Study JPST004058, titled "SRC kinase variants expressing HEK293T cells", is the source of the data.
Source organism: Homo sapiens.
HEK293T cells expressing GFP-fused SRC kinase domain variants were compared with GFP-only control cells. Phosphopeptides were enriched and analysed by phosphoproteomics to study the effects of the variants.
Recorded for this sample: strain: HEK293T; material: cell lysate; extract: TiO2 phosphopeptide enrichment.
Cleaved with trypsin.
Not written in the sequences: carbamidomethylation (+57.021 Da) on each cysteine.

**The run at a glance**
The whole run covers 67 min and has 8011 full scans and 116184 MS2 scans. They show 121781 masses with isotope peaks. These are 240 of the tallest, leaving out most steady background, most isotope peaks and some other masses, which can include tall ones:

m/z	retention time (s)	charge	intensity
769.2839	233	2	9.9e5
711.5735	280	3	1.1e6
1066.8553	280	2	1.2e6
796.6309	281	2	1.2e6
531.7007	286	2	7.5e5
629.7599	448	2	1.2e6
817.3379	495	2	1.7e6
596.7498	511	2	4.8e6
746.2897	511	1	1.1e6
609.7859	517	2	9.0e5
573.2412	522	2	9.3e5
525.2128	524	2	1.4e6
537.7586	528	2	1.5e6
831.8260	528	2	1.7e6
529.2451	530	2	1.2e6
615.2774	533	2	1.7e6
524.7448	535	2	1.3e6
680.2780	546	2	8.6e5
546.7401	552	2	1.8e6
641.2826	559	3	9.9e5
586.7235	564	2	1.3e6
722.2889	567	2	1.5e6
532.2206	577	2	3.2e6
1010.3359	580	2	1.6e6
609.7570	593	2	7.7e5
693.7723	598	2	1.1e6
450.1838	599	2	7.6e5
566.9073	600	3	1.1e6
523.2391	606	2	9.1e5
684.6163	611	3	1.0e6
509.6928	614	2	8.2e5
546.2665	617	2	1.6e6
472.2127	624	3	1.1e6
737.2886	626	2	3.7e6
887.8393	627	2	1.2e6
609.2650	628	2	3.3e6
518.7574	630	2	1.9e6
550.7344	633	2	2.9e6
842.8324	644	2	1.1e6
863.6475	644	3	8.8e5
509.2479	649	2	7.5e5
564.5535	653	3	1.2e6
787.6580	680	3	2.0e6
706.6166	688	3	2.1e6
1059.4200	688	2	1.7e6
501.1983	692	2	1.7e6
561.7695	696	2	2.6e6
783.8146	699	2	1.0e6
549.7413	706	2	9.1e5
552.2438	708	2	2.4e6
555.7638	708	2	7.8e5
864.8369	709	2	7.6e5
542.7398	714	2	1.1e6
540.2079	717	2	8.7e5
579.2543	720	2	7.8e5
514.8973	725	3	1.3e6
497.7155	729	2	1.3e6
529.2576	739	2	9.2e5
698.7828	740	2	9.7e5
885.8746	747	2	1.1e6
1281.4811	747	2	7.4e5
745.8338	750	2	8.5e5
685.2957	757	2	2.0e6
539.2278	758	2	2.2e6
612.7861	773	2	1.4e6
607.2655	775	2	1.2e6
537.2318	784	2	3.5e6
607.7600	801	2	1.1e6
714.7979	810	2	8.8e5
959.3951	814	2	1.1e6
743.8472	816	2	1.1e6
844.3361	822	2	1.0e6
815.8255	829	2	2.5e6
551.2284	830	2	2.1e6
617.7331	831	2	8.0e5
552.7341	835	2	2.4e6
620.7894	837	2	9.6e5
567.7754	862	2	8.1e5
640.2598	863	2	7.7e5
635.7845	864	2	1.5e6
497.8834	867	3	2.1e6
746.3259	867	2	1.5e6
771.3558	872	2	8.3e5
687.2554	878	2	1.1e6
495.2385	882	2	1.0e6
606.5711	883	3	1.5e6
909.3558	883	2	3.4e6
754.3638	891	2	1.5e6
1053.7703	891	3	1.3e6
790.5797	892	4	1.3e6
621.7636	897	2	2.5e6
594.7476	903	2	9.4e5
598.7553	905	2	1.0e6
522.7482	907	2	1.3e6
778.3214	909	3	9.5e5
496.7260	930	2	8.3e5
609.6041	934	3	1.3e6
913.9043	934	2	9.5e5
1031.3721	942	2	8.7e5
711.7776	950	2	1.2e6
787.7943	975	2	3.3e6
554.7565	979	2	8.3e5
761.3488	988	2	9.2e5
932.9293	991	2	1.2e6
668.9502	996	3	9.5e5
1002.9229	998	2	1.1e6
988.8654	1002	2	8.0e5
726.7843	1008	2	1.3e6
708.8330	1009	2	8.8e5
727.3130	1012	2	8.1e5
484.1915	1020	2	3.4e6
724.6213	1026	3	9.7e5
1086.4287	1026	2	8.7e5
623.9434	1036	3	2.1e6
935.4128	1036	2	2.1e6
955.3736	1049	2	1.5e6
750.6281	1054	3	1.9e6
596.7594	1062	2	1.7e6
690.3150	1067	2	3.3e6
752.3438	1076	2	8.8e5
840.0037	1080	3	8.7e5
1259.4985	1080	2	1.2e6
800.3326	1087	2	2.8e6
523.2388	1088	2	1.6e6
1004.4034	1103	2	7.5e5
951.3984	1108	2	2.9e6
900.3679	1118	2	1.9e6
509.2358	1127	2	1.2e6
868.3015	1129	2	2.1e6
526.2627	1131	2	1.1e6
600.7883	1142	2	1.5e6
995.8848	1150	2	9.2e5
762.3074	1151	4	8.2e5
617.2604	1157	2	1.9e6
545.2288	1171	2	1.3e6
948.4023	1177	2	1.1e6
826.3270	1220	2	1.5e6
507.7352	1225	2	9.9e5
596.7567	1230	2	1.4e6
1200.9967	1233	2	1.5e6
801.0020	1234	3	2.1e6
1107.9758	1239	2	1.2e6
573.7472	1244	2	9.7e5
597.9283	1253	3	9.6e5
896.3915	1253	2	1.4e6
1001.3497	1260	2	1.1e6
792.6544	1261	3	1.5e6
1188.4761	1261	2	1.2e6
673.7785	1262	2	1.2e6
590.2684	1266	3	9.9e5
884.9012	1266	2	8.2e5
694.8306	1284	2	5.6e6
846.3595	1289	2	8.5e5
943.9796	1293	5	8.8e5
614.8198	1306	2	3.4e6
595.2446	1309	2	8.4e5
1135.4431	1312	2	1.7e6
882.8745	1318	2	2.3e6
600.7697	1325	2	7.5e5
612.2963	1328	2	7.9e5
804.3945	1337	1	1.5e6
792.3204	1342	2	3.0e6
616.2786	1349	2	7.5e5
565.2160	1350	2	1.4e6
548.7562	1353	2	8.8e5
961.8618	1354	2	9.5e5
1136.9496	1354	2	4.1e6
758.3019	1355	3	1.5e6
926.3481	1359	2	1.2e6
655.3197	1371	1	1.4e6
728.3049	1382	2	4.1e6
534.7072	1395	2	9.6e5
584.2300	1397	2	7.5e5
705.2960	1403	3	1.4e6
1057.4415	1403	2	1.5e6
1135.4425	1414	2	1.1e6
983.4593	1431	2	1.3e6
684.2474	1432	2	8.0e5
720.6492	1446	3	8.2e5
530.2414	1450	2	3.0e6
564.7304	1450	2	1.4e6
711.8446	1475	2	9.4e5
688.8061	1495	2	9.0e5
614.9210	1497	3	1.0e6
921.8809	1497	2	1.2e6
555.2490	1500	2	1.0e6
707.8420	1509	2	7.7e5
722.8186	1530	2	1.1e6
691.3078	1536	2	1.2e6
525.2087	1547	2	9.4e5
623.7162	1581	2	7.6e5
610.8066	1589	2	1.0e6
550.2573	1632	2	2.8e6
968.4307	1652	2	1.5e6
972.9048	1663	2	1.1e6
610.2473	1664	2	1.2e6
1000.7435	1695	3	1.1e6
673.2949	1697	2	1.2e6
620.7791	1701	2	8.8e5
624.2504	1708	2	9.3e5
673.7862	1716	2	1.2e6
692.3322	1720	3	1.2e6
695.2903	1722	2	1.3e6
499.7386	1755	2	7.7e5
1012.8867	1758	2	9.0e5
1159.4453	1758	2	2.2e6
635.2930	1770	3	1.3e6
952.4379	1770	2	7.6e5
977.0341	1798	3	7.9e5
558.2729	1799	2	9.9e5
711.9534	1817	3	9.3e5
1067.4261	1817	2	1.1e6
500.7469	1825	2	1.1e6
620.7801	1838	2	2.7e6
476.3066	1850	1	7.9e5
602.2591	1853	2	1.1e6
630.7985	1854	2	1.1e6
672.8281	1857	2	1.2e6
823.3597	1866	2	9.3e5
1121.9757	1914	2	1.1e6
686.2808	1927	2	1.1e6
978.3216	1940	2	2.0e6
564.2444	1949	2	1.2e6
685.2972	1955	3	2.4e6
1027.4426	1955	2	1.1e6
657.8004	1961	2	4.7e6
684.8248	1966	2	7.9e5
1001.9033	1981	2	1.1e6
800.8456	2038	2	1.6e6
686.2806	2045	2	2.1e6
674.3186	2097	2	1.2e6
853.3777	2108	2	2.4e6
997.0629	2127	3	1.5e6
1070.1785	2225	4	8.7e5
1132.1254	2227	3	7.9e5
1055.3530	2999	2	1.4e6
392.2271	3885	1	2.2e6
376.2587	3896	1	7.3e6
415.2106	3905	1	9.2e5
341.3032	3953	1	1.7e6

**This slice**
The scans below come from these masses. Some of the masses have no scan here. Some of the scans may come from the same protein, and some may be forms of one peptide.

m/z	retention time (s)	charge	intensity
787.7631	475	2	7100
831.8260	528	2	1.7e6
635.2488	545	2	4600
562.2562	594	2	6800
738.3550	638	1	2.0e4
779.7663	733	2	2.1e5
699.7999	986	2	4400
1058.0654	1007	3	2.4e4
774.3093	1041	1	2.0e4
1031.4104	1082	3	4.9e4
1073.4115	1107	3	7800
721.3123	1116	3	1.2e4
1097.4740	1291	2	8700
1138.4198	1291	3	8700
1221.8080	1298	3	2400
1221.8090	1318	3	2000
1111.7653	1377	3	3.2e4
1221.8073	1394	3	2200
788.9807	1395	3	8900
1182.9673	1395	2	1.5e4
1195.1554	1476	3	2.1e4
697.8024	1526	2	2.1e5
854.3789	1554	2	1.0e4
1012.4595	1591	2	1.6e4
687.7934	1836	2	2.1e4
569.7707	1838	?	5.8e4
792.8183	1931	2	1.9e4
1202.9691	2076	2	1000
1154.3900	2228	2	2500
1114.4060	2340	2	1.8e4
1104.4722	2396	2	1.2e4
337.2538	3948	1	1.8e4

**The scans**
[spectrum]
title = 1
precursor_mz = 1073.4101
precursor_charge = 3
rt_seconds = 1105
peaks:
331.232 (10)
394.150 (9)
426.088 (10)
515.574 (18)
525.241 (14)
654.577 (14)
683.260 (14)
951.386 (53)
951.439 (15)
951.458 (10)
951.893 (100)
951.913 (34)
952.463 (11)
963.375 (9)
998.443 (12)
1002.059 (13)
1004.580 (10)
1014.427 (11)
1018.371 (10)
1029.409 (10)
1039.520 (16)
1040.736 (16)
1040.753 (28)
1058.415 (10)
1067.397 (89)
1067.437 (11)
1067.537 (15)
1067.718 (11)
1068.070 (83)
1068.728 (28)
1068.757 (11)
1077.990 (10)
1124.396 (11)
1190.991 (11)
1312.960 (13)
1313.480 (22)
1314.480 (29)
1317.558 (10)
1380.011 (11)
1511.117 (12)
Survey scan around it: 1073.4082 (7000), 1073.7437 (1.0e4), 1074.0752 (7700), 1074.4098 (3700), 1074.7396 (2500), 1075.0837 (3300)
Marked peaks: {"1067.397": "precursor-H2O+++", "1040.753": "precursor-H3PO4+++", "683.260": "y10++", "1124.396": "y17++", "1380.011": "y21++", "1067.718": "precursor-NH3+++", "1058.415": "b9", "426.088": "int. S[+79.9663]EE"}
Top candidate: ETQTHENMSQLS[+79.9663]EEEQNKDY[+79.9663]QDCSK
How sure: very weak
Lower-ranked matches: ETQTHENMSQLSEEEQNKDY[+79.9663]QDCS[+79.9663]K (very weak); ETQTHENMSQLS[+79.9663]EEEQNKDYQDCS[+79.9663]K (very weak)
Same sequence; the site is what is uncertain.
Source protein: Kanadaptin (SLC4A1AP, Q9BWU0), if the peptide is right

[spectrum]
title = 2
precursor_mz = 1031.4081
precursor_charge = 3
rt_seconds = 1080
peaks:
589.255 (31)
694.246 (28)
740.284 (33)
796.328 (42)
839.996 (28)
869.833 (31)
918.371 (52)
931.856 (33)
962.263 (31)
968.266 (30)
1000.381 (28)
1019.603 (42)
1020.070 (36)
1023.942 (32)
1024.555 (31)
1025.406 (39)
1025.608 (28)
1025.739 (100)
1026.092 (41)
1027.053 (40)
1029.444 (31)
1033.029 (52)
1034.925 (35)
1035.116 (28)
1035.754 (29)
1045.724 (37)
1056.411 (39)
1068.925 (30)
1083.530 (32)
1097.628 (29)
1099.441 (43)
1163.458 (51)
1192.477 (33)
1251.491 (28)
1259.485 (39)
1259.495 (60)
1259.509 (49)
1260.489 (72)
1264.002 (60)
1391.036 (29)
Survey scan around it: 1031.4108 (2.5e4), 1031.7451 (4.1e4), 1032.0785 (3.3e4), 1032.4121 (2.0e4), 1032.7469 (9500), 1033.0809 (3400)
Marked peaks: {"1025.739": "precursor-NH3+++", "1260.489": "b14 13C", "1264.002": "y28++", "1259.495": "b14", "1163.458": "y25++", "1099.441": "y23++", "1025.406": "precursor-H2O+++", "1034.925": "b24-NH3++"}
Top candidate: SGGNSYGSGGASYNPGSHGGYGGGSGGGSSY[+79.9663]QGK
How sure: very weak
Lower-ranked matches: SGGNSYGSGGASYNPGSHGGY[+79.9663]GGGSGGGSSYQGK (very weak); SGGNSYGSGGASY[+79.9663]NPGSHGGYGGGSGGGSSYQGK (very weak)
Same sequence; the site is what is uncertain.
Source protein: Interleukin enhancer-binding factor 3 (ILF3, Q12906), if the peptide is right

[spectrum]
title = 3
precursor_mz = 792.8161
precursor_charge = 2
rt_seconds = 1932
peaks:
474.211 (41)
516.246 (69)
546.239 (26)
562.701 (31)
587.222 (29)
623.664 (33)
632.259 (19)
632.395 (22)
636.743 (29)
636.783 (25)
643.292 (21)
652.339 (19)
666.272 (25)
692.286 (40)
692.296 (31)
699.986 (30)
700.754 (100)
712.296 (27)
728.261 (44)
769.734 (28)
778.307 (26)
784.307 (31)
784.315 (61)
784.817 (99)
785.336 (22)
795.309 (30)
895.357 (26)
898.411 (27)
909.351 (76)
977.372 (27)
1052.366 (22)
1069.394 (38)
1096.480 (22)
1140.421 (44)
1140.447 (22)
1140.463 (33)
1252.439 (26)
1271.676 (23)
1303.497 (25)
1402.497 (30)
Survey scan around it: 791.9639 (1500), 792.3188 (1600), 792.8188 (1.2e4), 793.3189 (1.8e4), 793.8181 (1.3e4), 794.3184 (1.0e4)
Marked peaks: {"700.754": "y10++", "909.351": "y6", "516.246": "b5", "1140.421": "y8", "1069.394": "y7", "784.307": "precursor-NH3++", "795.309": "y5", "1252.439": "y9-NH3", "666.272": "y4", "1052.366": "y7-NH3"}
Top candidate: ALMEACNEFY[+79.9663]TR
How sure: very strong
Source protein: Poly [ADP-ribose] polymerase 2 (PARP2, Q9UGN5)

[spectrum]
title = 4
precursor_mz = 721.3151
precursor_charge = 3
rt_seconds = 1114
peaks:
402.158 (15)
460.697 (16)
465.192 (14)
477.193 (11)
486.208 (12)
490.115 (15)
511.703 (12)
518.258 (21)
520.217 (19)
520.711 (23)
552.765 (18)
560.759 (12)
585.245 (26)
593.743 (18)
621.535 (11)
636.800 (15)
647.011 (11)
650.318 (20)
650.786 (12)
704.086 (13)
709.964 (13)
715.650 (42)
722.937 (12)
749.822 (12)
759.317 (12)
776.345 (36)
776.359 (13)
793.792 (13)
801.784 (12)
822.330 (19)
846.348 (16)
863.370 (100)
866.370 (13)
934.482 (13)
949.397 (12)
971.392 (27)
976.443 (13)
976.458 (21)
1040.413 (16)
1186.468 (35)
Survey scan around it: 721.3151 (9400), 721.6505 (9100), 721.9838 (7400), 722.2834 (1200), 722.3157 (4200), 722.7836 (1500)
Marked peaks: {"863.370": "y7", "715.650": "precursor-NH3+++", "776.345": "y6", "1186.468": "b10", "971.392": "b8", "520.711": "b9-H2O++", "976.458": "y8", "518.258": "y4", "822.330": "b7-H2O", "552.765": "y9++", "593.743": "b10++", "846.348": "y7-NH3", "1040.413": "b9-H2O", "759.317": "y6-NH3", "749.822": "b13-NH3++", "477.193": "b8-H2O++"}
Top candidate: ETQTHENMSQLSEEEQNK
How sure: strong
Source protein: Kanadaptin (SLC4A1AP, Q9BWU0)

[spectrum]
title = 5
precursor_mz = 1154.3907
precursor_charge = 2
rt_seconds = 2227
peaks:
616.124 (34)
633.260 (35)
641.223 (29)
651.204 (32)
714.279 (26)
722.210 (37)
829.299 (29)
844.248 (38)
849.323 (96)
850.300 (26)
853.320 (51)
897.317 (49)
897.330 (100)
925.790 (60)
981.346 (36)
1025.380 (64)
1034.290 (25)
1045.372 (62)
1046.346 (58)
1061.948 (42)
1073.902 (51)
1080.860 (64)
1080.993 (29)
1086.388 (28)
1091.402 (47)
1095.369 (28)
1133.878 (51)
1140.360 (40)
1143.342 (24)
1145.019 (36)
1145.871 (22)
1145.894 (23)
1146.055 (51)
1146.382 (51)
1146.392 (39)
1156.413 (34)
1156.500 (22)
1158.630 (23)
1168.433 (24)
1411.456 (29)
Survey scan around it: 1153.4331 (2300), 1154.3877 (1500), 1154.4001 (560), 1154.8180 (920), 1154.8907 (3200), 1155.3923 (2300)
Marked peaks: {"897.330": "b8", "849.323": "y7", "1045.372": "y17++", "1146.382": "precursor-NH3++ 13C", "1140.360": "b9", "651.204": "b6-H2O", "1411.456": "y11", "1168.433": "y10", "1145.871": "precursor-NH3++"}
Top candidate: SMGYDDLDY[+79.9663]GMMSDY[+79.9663]GTAR
How sure: weak
Lower-ranked matches: SMGYDDLDY[+79.9663]GMMS[+79.9663]DYGTAR (very weak)
Same sequence; the site is what is uncertain.
Source protein: Catenin delta-1 (CTNND1, O60716), if the peptide is right

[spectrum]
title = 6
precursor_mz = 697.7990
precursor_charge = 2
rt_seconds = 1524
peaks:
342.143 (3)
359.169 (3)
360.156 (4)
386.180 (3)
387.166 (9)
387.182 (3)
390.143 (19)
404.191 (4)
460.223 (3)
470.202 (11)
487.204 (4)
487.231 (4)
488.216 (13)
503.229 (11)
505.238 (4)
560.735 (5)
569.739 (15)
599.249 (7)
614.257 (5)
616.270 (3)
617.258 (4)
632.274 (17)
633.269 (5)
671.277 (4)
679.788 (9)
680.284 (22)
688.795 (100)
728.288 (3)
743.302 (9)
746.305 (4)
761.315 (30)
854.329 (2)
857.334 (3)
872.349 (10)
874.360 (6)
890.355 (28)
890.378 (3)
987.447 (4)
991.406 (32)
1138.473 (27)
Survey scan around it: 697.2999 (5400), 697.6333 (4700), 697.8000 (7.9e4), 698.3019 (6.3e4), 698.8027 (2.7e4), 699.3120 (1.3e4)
Marked peaks: {"688.795": "precursor-H2O++", "991.406": "y7", "761.315": "y5", "890.355": "y6", "1138.473": "y8", "390.143": "y2", "632.274": "y4", "569.739": "y8++", "488.216": "b4-NH3", "503.229": "y3", "872.349": "y6-H2O", "387.166": "b3-NH3", "743.302": "y5-H2O", "874.360": "b7-H2O", "560.735": "y8-H2O++", "614.257": "y4-H2O", "404.191": "b3", "487.231": "b4-H2O", "617.258": "b5-NH3", "487.204": "y7-H2O++", "746.305": "b6-NH3", "505.238": "b4", "987.447": "b8-H2O", "386.180": "b3-H2O", "616.270": "b5-H2O"}
Top candidate: QQFTEEEIY[+79.9663]K
How sure: very strong
Source protein: RNA polymerase II-associated factor 1 homolog (PAF1, Q8N7H5)

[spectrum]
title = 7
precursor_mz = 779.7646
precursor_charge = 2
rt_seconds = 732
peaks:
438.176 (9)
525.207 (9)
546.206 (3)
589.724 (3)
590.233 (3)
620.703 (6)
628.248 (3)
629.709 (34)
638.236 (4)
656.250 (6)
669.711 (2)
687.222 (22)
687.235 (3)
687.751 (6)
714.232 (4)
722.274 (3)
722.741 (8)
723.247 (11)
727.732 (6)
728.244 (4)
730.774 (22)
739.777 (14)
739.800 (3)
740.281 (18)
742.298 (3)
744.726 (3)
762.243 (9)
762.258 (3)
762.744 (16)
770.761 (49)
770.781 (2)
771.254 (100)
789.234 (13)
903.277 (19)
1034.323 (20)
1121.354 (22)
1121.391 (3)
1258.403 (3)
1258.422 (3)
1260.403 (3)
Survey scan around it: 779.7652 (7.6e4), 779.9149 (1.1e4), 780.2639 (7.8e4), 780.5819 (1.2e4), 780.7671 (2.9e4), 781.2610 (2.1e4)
Marked peaks: {"771.254": "precursor-NH3++", "770.761": "precursor-H2O++", "629.709": "y8++", "730.774": "precursor-H3PO4++", "1121.354": "y7", "687.222": "y9++", "1034.323": "y6", "903.277": "y5", "789.234": "y4", "723.247": "y10++ 13C", "438.176": "b4", "525.207": "b5", "722.741": "y10++", "620.703": "y8-H2O++", "656.250": "b6", "638.236": "b6-H2O", "714.232": "y10-NH3++", "1258.403": "y8", "546.206": "y3", "628.248": "a6"}
Top candidate: NADHSMNY[+79.9663]QY[+79.9663]R
How sure: very strong
Source protein: Interleukin enhancer-binding factor 3 (ILF3, Q12906)

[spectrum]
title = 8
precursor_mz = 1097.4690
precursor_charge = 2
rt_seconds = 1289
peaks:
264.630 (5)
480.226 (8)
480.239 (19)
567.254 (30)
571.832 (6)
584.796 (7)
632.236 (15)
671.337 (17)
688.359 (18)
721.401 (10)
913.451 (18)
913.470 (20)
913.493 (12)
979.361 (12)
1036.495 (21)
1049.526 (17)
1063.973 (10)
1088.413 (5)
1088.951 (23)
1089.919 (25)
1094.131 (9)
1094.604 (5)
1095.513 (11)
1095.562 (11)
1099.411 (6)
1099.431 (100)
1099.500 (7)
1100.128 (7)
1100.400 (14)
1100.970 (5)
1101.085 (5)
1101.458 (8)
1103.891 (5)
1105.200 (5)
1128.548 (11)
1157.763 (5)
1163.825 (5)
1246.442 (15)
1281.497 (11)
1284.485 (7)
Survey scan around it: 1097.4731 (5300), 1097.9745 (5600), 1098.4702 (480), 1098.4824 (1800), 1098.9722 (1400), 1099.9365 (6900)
Marked peaks: nothing assigned
Top candidate: unknown

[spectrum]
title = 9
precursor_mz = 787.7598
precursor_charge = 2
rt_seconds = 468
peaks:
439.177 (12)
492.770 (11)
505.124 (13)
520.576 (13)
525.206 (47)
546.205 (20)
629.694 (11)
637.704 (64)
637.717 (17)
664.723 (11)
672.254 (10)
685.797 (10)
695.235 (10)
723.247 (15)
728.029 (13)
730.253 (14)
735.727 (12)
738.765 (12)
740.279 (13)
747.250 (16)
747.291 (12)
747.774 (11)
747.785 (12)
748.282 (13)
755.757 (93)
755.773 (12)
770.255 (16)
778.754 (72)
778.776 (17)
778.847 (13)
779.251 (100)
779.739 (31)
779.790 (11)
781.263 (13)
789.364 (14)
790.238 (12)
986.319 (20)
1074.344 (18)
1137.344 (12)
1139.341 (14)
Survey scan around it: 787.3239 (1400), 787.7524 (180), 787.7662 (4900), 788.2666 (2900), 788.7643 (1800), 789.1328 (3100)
Relative to scan 7, the neutral mass is about 15.99 Da heavier. Recurring here: scan 7's b5 and y3. Moved by the same mass, divided by the ion's charge: that scan's y7 to 1137.344, y8++ to 637.704.
Marked peaks: {"779.251": "precursor-NH3++", "755.757": "precursor-CH4SO++", "778.754": "precursor-H2O++", "637.704": "y8++", "525.206": "b5", "986.319": "y6-CH4SO", "546.205": "y3", "738.765": "precursor-H3PO4++", "1137.344": "y7"}
Top candidate: NADHSM[+15.9949]NY[+79.9663]QY[+79.9663]R
How sure: moderate
Lower-ranked matches: NADHS[+79.9663]M[+15.9949]NYQY[+79.9663]R (very weak)
Same sequence; the site is what is uncertain.
Source protein: Interleukin enhancer-binding factor 3 (ILF3, Q12906)

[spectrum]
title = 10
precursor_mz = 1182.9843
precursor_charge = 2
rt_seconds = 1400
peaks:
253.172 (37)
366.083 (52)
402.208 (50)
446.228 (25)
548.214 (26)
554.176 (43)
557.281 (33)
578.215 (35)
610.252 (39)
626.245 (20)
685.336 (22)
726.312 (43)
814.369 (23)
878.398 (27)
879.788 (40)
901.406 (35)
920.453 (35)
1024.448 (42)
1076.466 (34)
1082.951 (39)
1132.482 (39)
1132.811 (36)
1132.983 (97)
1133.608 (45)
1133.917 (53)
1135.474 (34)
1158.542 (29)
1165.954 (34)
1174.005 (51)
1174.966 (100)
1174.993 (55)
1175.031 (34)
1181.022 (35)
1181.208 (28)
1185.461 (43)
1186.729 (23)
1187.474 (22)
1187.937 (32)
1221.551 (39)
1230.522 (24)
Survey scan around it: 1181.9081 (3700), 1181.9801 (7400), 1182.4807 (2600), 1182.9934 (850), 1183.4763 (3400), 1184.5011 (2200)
Marked peaks: {"1174.005": "precursor-H2O++", "1221.551": "y11", "920.453": "y8", "901.406": "b8", "557.281": "b5", "814.369": "b7", "685.336": "b6"}
Top candidate: NSIQNQESY[+79.9663]EDGPCTITSNK
How sure: strong
Source protein: Trafficking protein particle complex subunit 8 (TRAPPC8, Q9Y2L5)

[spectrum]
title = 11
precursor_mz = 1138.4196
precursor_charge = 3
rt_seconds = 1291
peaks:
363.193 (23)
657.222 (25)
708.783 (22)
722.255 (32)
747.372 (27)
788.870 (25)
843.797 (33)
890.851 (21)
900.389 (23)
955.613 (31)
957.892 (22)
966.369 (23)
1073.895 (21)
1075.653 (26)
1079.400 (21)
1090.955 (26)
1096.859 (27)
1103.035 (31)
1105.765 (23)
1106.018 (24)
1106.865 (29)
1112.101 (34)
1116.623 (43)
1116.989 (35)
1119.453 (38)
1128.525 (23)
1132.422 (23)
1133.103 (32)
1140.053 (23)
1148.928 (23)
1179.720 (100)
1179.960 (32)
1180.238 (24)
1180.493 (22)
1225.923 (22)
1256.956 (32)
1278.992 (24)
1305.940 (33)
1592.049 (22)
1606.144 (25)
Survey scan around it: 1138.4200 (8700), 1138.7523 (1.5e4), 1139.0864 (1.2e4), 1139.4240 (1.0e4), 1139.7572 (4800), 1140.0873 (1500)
Marked peaks: nothing assigned
Top candidate: not identified

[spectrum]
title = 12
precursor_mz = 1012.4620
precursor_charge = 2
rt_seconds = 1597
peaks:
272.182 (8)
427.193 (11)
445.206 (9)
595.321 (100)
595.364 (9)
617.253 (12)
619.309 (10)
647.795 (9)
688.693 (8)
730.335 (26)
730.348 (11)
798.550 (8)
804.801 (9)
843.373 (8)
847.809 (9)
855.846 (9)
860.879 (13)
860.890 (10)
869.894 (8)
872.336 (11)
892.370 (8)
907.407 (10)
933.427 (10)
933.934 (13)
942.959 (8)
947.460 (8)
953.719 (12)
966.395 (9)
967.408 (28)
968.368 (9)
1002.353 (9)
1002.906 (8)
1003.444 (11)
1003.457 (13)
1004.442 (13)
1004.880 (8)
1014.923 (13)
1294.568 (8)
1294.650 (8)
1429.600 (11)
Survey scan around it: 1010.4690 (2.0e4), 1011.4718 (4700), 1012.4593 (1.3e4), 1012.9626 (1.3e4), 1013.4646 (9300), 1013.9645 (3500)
Marked peaks: {"595.321": "y5", "730.335": "b8", "860.879": "y15-NH3++", "1003.457": "precursor-H2O++", "933.934": "y16++ 13C", "617.253": "b7", "427.193": "b5-H2O", "1429.600": "b13", "933.427": "y16++", "445.206": "b5", "647.795": "y10++"}
Top candidate: ASQSAGDINTIY[+79.9663]QPPEPR
How sure: strong
Source protein: Mitogen-activated protein kinase kinase kinase 3 (MAP3K3, Q99759)

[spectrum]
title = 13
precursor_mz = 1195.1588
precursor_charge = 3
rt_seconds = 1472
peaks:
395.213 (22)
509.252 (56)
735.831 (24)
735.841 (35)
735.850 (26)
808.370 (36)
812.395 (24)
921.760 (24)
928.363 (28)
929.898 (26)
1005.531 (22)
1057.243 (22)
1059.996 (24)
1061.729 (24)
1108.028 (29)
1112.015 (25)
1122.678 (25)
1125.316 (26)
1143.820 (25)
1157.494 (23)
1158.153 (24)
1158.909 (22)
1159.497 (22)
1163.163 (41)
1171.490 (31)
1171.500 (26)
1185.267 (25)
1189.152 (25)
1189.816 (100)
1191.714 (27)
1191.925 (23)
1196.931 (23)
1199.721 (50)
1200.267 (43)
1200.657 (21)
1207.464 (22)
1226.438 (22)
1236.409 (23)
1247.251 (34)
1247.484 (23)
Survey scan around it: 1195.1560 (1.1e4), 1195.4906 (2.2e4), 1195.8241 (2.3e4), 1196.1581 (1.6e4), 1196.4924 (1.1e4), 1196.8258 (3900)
Marked peaks: {"509.252": "y5", "1171.500": "y11-H2O", "1189.152": "precursor-H2O+++", "735.831": "y14++", "1159.497": "y23++"}
Top candidate: QGGYSQSNY[+79.9663]NSPGSGQNYSGPPSSYQSSQGGYGR
How sure: very weak
Lower-ranked matches: QGGY[+79.9663]SQSNYNSPGSGQNYSGPPSSYQSSQGGYGR (very weak); QGGYSQSNYNSPGSGQNYSGPPSSYQS[+79.9663]SQGGYGR (very weak); QGGYSQSNYNSPGSGQNY[+79.9663]SGPPSSYQSSQGGYGR (very weak)
Same sequence; the site is what is uncertain.
Source protein: Interleukin enhancer-binding factor 3 (ILF3, Q12906), if the peptide is right

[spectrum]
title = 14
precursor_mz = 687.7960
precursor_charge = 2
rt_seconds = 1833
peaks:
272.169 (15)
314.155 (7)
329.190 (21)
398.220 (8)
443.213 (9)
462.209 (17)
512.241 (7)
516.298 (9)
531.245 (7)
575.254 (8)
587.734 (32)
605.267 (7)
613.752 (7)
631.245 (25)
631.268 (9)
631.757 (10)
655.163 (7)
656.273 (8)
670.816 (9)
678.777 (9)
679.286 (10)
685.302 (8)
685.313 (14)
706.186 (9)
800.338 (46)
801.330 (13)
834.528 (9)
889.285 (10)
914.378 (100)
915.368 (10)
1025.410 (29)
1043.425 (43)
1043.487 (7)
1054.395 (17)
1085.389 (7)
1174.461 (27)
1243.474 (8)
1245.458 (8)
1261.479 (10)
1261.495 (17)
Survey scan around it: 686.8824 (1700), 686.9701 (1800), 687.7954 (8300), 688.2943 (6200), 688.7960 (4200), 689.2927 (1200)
Marked peaks: {"914.378": "y7", "800.338": "y6", "1043.425": "y8", "587.734": "y9++", "1025.410": "y8-H2O", "1174.461": "y9", "631.245": "y10++", "329.190": "y3", "1261.495": "y10", "272.169": "y2", "679.286": "precursor-NH3++", "678.777": "precursor-H2O++", "685.302": "y5", "1243.474": "y10-H2O", "575.254": "b5", "1085.389": "b9-H2O", "314.155": "b3-H2O"}
Top candidate: ISMENDY[+79.9663]LGPR
How sure: very strong
Source protein: Junction-mediating and -regulatory protein (JMY, Q8N9B5)

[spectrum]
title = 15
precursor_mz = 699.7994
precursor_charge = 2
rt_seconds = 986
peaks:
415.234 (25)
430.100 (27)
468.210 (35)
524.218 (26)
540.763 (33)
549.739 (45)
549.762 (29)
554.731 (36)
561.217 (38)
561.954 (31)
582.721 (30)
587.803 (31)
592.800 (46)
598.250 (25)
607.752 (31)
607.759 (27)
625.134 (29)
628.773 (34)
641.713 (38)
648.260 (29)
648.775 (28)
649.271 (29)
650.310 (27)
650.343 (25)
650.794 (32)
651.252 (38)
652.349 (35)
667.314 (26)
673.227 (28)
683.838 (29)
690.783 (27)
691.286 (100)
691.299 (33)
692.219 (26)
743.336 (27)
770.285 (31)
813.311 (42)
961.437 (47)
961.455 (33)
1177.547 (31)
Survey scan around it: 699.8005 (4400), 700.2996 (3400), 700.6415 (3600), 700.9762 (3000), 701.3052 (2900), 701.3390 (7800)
Compared with scan 7, this peptide measures about 159.93 Da lighter. Moved by the same mass, divided by the ion's charge: that scan's y5 to 743.336, y7 to 961.437, y8++ to 549.739.
Marked peaks: {"691.286": "precursor-NH3++", "961.437": "y7", "549.739": "y8++", "770.285": "b7", "743.336": "y5", "690.783": "precursor-H2O++", "598.250": "y9-H2O++"}
Top candidate: NADHSMNYQYR
How sure: strong
Source protein: Interleukin enhancer-binding factor 3 (ILF3, Q12906)

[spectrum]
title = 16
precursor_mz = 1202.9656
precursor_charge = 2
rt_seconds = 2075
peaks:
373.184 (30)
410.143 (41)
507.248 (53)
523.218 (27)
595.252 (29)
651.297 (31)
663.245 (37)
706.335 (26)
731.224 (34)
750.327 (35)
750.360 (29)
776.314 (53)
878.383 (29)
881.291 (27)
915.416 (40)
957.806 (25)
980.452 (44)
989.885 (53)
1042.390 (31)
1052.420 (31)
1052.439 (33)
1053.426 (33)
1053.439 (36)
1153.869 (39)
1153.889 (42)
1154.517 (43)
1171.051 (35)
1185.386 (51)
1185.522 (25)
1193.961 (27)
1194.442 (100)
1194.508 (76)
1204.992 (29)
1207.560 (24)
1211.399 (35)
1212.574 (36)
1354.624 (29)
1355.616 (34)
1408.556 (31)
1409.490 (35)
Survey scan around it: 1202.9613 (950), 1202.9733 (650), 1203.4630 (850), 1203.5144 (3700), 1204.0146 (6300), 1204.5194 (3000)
Marked peaks: {"1194.442": "precursor-NH3++", "1194.508": "y10", "989.885": "y16-NH3++", "410.143": "b3", "1211.399": "b9", "1409.490": "b11-NH3", "750.327": "y6", "878.383": "y7", "1193.961": "precursor-H2O++", "523.218": "b4"}
Top candidate: YDMLQMDY[+79.9663]ATNTQDEEETK
How sure: moderate
Lower-ranked matches: YDMLQMDYAT[+79.9663]NTQDEEETK (very weak)
Same sequence; the site is what is uncertain.
Source protein: Poly [ADP-ribose] polymerase 2 (PARP2, Q9UGN5)

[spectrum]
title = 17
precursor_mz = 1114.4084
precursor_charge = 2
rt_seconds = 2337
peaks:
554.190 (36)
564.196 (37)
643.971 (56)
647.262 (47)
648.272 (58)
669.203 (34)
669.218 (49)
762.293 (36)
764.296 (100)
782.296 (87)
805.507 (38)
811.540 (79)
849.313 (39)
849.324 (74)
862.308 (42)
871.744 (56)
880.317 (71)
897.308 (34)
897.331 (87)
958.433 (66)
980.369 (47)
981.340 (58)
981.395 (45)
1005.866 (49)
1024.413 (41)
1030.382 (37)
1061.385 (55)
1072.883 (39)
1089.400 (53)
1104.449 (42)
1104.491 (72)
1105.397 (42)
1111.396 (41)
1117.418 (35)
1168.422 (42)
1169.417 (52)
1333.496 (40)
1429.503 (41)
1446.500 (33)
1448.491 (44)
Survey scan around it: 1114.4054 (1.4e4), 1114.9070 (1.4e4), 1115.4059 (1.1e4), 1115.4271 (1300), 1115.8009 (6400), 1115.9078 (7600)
Marked peaks: {"764.296": "b7-H2O", "897.331": "b8", "782.296": "b7", "1169.417": "y10 13C", "669.218": "b6", "647.262": "y5", "980.369": "y8", "1448.491": "b13-H2O", "1105.397": "precursor-H2O++", "1168.422": "y10", "1111.396": "y9", "1429.503": "y12-NH3", "849.313": "y7", "554.190": "b5", "762.293": "y6", "1117.418": "b10", "1446.500": "y12"}
Top candidate: SMGYDDLDYGMMSDY[+79.9663]GTAR
How sure: very strong
Source protein: Catenin delta-1 (CTNND1, O60716)

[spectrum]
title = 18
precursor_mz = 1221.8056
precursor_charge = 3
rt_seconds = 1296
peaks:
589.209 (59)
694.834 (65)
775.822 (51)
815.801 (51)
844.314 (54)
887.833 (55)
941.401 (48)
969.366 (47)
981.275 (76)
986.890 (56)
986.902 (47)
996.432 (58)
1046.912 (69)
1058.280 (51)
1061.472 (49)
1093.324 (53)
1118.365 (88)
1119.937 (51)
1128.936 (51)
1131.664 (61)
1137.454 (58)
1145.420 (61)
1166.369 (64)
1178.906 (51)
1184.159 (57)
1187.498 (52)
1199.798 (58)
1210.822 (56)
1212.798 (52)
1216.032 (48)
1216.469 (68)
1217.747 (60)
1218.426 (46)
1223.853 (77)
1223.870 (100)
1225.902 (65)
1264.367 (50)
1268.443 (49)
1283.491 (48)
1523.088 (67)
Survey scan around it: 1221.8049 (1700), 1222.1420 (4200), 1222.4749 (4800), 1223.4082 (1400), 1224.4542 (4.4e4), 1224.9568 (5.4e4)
Marked peaks: {"589.209": "y5", "887.833": "y16++", "844.314": "y15++", "815.801": "y14++", "969.366": "y17++"}
Top candidate: QGGYSQSNYNSPGSGQNYSGPPSSY[+79.9663]QSSQGGY[+79.9663]GR
How sure: very weak
Lower-ranked matches: QGGYSQSNYNSPGSGQNYSGPPSSYQS[+79.9663]SQGGY[+79.9663]GR (very weak); QGGYSQSNYNSPGSGQNYSGPPSSY[+79.9663]QSS[+79.9663]QGGYGR (very weak); QGGYSQSNYNSPGSGQNYSGPPSSYQSS[+79.9663]QGGY[+79.9663]GR (very weak)
Same sequence; the site is what is uncertain.
Source protein: Interleukin enhancer-binding factor 3 (ILF3, Q12906), if the peptide is right

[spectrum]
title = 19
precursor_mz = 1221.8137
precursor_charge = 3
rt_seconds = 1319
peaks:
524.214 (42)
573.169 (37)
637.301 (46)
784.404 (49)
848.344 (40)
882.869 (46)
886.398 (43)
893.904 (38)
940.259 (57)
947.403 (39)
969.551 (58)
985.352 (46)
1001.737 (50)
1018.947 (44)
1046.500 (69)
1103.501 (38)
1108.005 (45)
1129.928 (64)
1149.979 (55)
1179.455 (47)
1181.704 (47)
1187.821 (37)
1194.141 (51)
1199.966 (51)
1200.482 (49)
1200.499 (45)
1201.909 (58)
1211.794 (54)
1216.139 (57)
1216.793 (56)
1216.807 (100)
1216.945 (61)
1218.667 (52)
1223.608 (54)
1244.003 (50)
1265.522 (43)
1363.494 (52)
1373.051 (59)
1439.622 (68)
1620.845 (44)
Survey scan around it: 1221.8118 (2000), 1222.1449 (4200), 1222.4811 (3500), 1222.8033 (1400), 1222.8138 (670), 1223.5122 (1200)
Marked peaks: nothing assigned
Top candidate: unidentified

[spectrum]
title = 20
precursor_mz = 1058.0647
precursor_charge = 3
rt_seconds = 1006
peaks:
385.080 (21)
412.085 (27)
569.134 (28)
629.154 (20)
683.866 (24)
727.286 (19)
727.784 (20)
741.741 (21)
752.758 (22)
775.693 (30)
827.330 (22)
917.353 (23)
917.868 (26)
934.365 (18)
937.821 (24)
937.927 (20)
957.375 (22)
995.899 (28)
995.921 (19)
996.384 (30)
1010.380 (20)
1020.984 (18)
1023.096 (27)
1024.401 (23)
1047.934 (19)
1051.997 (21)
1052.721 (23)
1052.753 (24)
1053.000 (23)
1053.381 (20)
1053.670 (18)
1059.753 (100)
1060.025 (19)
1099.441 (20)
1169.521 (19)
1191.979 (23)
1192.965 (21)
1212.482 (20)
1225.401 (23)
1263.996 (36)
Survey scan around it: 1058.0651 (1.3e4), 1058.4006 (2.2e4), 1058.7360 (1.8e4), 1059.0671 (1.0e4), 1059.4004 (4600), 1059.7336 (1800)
Marked peaks: {"1263.996": "y28++", "917.353": "y20++", "1191.979": "y26++", "1225.401": "b13", "1099.441": "y23++", "629.154": "b6-NH3"}
Top candidate: SGGNSY[+79.9663]GSGGASYNPGSHGGY[+79.9663]GGGSGGGSSYQGK
How sure: very weak
Lower-ranked matches: SGGNSY[+79.9663]GSGGASYNPGSHGGYGGGSGGGSSY[+79.9663]QGK (very weak)
Same sequence; the site is what is uncertain.
Source protein: Interleukin enhancer-binding factor 3 (ILF3, Q12906), if the peptide is right

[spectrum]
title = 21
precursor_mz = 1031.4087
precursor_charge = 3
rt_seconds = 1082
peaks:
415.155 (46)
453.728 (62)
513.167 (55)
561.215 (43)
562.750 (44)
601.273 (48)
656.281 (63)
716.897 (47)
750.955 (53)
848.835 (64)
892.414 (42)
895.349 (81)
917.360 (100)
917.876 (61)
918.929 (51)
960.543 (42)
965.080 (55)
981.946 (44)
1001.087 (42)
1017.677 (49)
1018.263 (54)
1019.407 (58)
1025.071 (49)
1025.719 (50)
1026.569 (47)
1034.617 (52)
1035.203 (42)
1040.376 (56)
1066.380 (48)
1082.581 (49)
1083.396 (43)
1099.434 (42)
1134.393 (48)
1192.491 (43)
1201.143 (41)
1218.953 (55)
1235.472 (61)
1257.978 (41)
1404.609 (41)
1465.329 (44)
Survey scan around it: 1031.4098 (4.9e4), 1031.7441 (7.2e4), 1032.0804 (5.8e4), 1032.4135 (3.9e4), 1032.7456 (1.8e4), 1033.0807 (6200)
Marked peaks: {"917.360": "y20++", "895.349": "b11", "1235.472": "y27++", "1025.719": "precursor-NH3+++", "1083.396": "b24++", "1099.434": "y23++"}
Top candidate: SGGNSYGSGGASYNPGSHGGY[+79.9663]GGGSGGGSSYQGK
How sure: very weak
Lower-ranked matches: SGGNSYGSGGASYNPGSHGGYGGGSGGGSSY[+79.9663]QGK (very weak)
Same sequence; the site is what is uncertain.
Source protein: Interleukin enhancer-binding factor 3 (ILF3, Q12906), if the peptide is right

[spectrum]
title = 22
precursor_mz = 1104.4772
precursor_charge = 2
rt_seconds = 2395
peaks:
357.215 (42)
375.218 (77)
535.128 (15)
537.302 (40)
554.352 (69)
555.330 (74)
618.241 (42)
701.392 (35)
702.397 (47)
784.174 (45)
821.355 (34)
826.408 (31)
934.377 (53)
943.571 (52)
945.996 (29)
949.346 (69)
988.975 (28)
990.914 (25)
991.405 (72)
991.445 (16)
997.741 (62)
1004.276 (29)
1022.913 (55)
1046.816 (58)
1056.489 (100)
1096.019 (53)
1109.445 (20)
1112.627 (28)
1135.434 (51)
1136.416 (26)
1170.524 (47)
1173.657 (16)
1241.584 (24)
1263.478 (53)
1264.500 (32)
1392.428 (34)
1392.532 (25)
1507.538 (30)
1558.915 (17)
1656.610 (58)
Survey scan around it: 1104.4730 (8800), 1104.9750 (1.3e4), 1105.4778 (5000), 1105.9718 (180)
Marked peaks: {"1056.489": "b9-NH3", "375.218": "y3", "949.346": "y7", "1263.478": "y10", "934.377": "y15++", "1135.434": "y9", "357.215": "y3-H2O", "537.302": "b5-NH3", "701.392": "b6", "1507.538": "y12", "990.914": "y16++", "1392.532": "y11", "1241.584": "b11-H2O"}
Top candidate: VQLNVFDEQGEEDSY[+79.9663]DLK
How sure: strong
Lower-ranked matches: VQLNVFDEQGEEDS[+79.9663]YDLK (very weak)
Same sequence; the site is what is uncertain.
Source protein: Protein diaphanous homolog 1 (DIAPH1, O60610)

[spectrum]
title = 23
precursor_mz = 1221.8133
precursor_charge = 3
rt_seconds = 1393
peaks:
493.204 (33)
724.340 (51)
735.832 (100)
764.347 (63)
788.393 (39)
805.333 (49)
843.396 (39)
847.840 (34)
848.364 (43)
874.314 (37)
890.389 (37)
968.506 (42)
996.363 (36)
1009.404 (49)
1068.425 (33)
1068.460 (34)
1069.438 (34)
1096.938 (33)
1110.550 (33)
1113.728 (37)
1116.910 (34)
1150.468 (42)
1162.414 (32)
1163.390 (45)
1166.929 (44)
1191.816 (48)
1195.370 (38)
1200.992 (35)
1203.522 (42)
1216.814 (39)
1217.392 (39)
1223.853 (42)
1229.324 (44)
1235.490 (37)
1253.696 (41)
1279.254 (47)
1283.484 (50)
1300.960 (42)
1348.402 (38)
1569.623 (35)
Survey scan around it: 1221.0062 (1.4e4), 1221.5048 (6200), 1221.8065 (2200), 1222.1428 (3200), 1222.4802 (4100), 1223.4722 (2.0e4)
Marked peaks: {"735.832": "y14++", "764.347": "y15++", "724.340": "y7", "493.204": "b5"}
Top candidate: QGGYSQSNY[+79.9663]NSPGSGQNY[+79.9663]SGPPSSYQSSQGGYGR
How sure: very weak
Lower-ranked matches: QGGYSQSNY[+79.9663]NSPGSGQNYSGPPSSY[+79.9663]QSSQGGYGR (very weak); QGGYSQSNYNSPGSGQNY[+79.9663]SGPPSSY[+79.9663]QSSQGGYGR (very weak)
Same sequence; the site is what is uncertain.
Source protein: Interleukin enhancer-binding factor 3 (ILF3, Q12906), if the peptide is right

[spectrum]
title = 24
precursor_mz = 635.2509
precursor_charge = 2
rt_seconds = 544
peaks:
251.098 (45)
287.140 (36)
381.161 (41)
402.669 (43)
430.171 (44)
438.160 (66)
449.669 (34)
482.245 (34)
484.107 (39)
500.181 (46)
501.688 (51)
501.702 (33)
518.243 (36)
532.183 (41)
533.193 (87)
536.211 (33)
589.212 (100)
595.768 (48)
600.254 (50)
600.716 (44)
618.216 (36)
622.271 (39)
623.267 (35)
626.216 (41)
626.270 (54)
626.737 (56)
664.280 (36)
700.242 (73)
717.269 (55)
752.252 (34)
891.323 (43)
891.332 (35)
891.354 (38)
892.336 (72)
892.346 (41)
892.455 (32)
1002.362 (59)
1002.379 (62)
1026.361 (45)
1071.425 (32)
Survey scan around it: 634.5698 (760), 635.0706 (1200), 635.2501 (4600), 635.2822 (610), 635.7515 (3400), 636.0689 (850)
Marked peaks: {"589.212": "y5", "700.242": "y6-NH3", "1002.362": "y9-NH3", "626.737": "precursor-NH3++", "717.269": "y6", "501.688": "y9-NH3++", "251.098": "b2", "532.183": "y4", "891.332": "y8"}
Top candidate: SYQSSQGGY[+79.9663]GR
How sure: very strong
Source protein: Interleukin enhancer-binding factor 3 (ILF3, Q12906)

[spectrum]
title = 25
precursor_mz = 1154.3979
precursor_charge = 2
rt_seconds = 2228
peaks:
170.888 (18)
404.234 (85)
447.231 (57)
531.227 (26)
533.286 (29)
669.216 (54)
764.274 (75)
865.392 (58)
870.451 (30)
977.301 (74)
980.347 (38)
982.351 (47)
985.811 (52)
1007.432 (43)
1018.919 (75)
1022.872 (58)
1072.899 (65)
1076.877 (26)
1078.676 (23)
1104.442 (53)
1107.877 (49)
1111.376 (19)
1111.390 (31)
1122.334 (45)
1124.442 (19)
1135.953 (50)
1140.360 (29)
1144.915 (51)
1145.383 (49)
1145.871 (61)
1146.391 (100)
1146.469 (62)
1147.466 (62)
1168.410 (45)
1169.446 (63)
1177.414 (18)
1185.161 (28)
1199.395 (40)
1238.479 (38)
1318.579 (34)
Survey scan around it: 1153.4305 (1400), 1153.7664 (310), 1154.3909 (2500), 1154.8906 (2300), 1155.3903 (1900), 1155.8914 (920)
Against scan 17, the neutral mass is about 79.98 Da heavier. Shared peaks include scan 17's b6, y8, y9 and y10.
Marked peaks: {"1145.871": "precursor-NH3++", "669.216": "b6", "1145.383": "precursor-H2O++", "1168.410": "y10", "1122.334": "b9-H2O", "980.347": "y8", "1111.390": "y9", "1140.360": "b9"}
Top candidate: SMGYDDLDY[+79.9663]GMMSDY[+79.9663]GTAR
How sure: weak
Source protein: Catenin delta-1 (CTNND1, O60716), if the peptide is right

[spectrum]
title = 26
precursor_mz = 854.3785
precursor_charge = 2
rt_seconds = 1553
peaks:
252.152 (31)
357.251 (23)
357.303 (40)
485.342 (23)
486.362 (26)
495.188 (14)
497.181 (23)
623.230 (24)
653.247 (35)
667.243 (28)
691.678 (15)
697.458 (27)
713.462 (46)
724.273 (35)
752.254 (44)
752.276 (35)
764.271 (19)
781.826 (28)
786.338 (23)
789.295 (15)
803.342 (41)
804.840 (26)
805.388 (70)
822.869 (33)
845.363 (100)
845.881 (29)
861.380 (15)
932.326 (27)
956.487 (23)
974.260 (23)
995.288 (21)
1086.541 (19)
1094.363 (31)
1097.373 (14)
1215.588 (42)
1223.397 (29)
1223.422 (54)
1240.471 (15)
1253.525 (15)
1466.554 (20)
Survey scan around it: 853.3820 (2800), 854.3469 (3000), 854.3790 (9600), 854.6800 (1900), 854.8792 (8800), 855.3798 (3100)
Marked peaks: {"845.363": "precursor-H2O++", "805.388": "precursor-H3PO4++", "713.462": "y6", "752.254": "b5", "724.273": "a5", "1094.363": "b7", "1223.397": "b8", "667.243": "b9-H2O++", "623.230": "b4", "485.342": "y4", "357.251": "y3", "956.487": "y7", "995.288": "b6"}
Top candidate: HLY[+79.9663]EEY[+79.9663]VEKPLK
How sure: very strong
Source protein: Bromodomain-containing protein 7 (BRD7, Q9NPI1)

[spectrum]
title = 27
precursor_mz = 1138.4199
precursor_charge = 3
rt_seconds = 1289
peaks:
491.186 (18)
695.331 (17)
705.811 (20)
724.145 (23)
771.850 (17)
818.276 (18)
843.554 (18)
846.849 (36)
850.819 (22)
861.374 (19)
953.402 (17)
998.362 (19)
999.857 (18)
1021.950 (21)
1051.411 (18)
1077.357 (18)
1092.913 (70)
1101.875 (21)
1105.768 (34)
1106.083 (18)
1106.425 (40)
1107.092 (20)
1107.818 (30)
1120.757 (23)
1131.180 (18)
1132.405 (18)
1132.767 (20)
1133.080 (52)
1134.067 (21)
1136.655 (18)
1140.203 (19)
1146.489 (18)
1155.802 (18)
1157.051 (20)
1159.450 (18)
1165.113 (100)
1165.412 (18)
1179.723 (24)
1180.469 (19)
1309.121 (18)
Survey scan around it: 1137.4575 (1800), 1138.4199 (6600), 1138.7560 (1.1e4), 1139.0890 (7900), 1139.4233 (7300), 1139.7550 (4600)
Marked peaks: nothing assigned
Top candidate: none found

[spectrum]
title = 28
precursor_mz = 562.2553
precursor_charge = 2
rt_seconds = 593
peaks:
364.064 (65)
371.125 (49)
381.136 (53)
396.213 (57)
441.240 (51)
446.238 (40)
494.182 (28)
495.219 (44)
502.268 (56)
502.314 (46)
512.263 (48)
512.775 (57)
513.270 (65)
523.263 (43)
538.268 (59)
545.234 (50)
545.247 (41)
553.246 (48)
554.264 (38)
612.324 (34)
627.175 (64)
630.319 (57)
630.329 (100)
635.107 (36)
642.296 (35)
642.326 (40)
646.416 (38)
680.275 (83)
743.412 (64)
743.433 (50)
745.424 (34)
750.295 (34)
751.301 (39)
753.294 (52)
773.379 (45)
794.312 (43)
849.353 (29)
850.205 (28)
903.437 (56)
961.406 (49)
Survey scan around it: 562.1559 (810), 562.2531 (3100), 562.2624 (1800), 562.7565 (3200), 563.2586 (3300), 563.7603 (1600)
Marked peaks: {"630.329": "y5", "513.270": "precursor-H3PO4++", "743.412": "y6", "502.268": "y4", "441.240": "int. IQQA", "553.246": "precursor-H2O++", "750.295": "b5", "494.182": "b3"}
Top candidate: Y[+79.9663]HIQQAQR
How sure: very strong
Source protein: Microphthalmia-associated transcription factor (MITF, O75030)

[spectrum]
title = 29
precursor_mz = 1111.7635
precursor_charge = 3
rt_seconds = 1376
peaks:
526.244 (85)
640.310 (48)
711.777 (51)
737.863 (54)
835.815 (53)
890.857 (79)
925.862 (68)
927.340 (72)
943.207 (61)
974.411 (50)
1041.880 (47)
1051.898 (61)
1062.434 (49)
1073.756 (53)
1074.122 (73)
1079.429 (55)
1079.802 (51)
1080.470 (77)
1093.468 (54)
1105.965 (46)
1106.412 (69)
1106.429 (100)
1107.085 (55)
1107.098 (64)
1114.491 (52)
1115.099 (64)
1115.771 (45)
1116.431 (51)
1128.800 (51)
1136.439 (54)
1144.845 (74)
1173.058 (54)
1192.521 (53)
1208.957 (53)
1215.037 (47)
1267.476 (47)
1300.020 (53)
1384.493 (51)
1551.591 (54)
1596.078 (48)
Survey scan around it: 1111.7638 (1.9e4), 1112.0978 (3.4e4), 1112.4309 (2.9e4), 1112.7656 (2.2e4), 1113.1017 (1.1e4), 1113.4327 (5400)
Marked peaks: {"526.244": "y4", "1136.439": "b22++", "1062.434": "y9", "1041.880": "b19-H2O++"}
Top candidate: GYNHGQGSYSY[+79.9663]SNSYNSPGGGGGSDYNYESK
How sure: very weak
Lower-ranked matches: GYNHGQGSY[+79.9663]SYSNSYNSPGGGGGSDYNYESK (very weak); GYNHGQGSYSYSNSY[+79.9663]NSPGGGGGSDYNYESK (very weak); GY[+79.9663]NHGQGSYSYSNSYNSPGGGGGSDYNYESK (very weak)
Same sequence; the site is what is uncertain.
Source protein: Interleukin enhancer-binding factor 3 (ILF3, Q12906), if the peptide is right

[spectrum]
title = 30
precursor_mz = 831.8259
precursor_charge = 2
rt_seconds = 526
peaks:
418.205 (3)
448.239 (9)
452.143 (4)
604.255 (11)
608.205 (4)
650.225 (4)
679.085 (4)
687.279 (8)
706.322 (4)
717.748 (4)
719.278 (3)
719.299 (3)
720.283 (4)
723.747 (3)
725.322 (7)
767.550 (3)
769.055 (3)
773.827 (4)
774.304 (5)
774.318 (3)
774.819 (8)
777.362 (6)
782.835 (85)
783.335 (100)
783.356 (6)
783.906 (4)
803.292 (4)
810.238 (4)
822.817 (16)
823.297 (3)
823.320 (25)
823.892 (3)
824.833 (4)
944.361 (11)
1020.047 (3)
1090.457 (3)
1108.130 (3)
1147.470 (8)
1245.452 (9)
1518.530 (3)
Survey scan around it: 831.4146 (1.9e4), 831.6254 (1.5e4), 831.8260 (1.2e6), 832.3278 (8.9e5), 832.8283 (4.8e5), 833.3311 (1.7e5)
Marked peaks: nothing assigned
Top candidate: not identified

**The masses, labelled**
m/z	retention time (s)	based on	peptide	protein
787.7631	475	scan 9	NADHSM[+15.9949]NY[+79.9663]QY[+79.9663]R (site uncertain)	ILF3
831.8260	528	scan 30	no label	-
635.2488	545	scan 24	SYQSSQGGY[+79.9663]GR	ILF3
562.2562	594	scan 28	Y[+79.9663]HIQQAQR	MITF
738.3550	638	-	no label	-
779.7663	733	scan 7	NADHSMNY[+79.9663]QY[+79.9663]R	ILF3
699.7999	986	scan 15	NADHSMNYQYR	ILF3
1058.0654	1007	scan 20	SGGNSY[+79.9663]GSGGASYNPGSHGGY[+79.9663]GGGSGGGSSYQGK (only a guess)	ILF3, if the peptide is right
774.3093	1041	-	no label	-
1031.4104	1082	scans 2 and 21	SGGNSYGSGGASYNPGSHGGY[+79.9663]GGGSGGGSSYQGK (only a guess)	ILF3, if the peptide is right
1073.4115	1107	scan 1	ETQTHENMSQLS[+79.9663]EEEQNKDY[+79.9663]QDCSK (only a guess)	SLC4A1AP, if the peptide is right
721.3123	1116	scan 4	ETQTHENMSQLSEEEQNK	SLC4A1AP
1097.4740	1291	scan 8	no label	-
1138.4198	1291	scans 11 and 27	no label	-
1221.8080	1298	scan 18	QGGYSQSNYNSPGSGQNYSGPPSSY[+79.9663]QSSQGGY[+79.9663]GR (only a guess)	ILF3, if the peptide is right
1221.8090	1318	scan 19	no label	-
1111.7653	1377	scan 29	GYNHGQGSYSY[+79.9663]SNSYNSPGGGGGSDYNYESK (only a guess)	ILF3, if the peptide is right
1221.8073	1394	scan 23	QGGYSQSNY[+79.9663]NSPGSGQNY[+79.9663]SGPPSSYQSSQGGYGR (only a guess)	ILF3, if the peptide is right
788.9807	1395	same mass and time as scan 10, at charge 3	NSIQNQESY[+79.9663]EDGPCTITSNK	TRAPPC8
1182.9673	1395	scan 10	NSIQNQESY[+79.9663]EDGPCTITSNK	TRAPPC8
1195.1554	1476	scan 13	QGGYSQSNY[+79.9663]NSPGSGQNYSGPPSSYQSSQGGYGR (only a guess)	ILF3, if the peptide is right
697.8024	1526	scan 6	QQFTEEEIY[+79.9663]K	PAF1
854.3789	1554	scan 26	HLY[+79.9663]EEY[+79.9663]VEKPLK	BRD7
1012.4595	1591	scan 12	ASQSAGDINTIY[+79.9663]QPPEPR	MAP3K3
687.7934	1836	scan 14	ISMENDY[+79.9663]LGPR	JMY
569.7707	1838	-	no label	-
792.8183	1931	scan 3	ALMEACNEFY[+79.9663]TR	PARP2
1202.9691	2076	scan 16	YDMLQMDY[+79.9663]ATNTQDEEETK (site uncertain)	PARP2
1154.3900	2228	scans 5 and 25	SMGYDDLDY[+79.9663]GMMSDY[+79.9663]GTAR (uncertain)	CTNND1, if the peptide is right
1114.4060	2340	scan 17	SMGYDDLDYGMMSDY[+79.9663]GTAR	CTNND1
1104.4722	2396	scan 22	VQLNVFDEQGEEDSY[+79.9663]DLK (site uncertain)	DIAPH1
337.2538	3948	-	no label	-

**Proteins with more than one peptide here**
- Scans 3 and 16: 2 peptides of Poly [ADP-ribose] polymerase 2 (PARP2, Q9UGN5). These scans cover residues 201-219 and 297-308 of its 583 residues.
- Scans 7, 9, 15 and 24: 2 peptides of Interleukin enhancer-binding factor 3 (ILF3, Q12906). These scans cover residues 873-894 of its 894 residues. Scans 2, 13, 18, 20, 21, 23 and 29 may belong here too.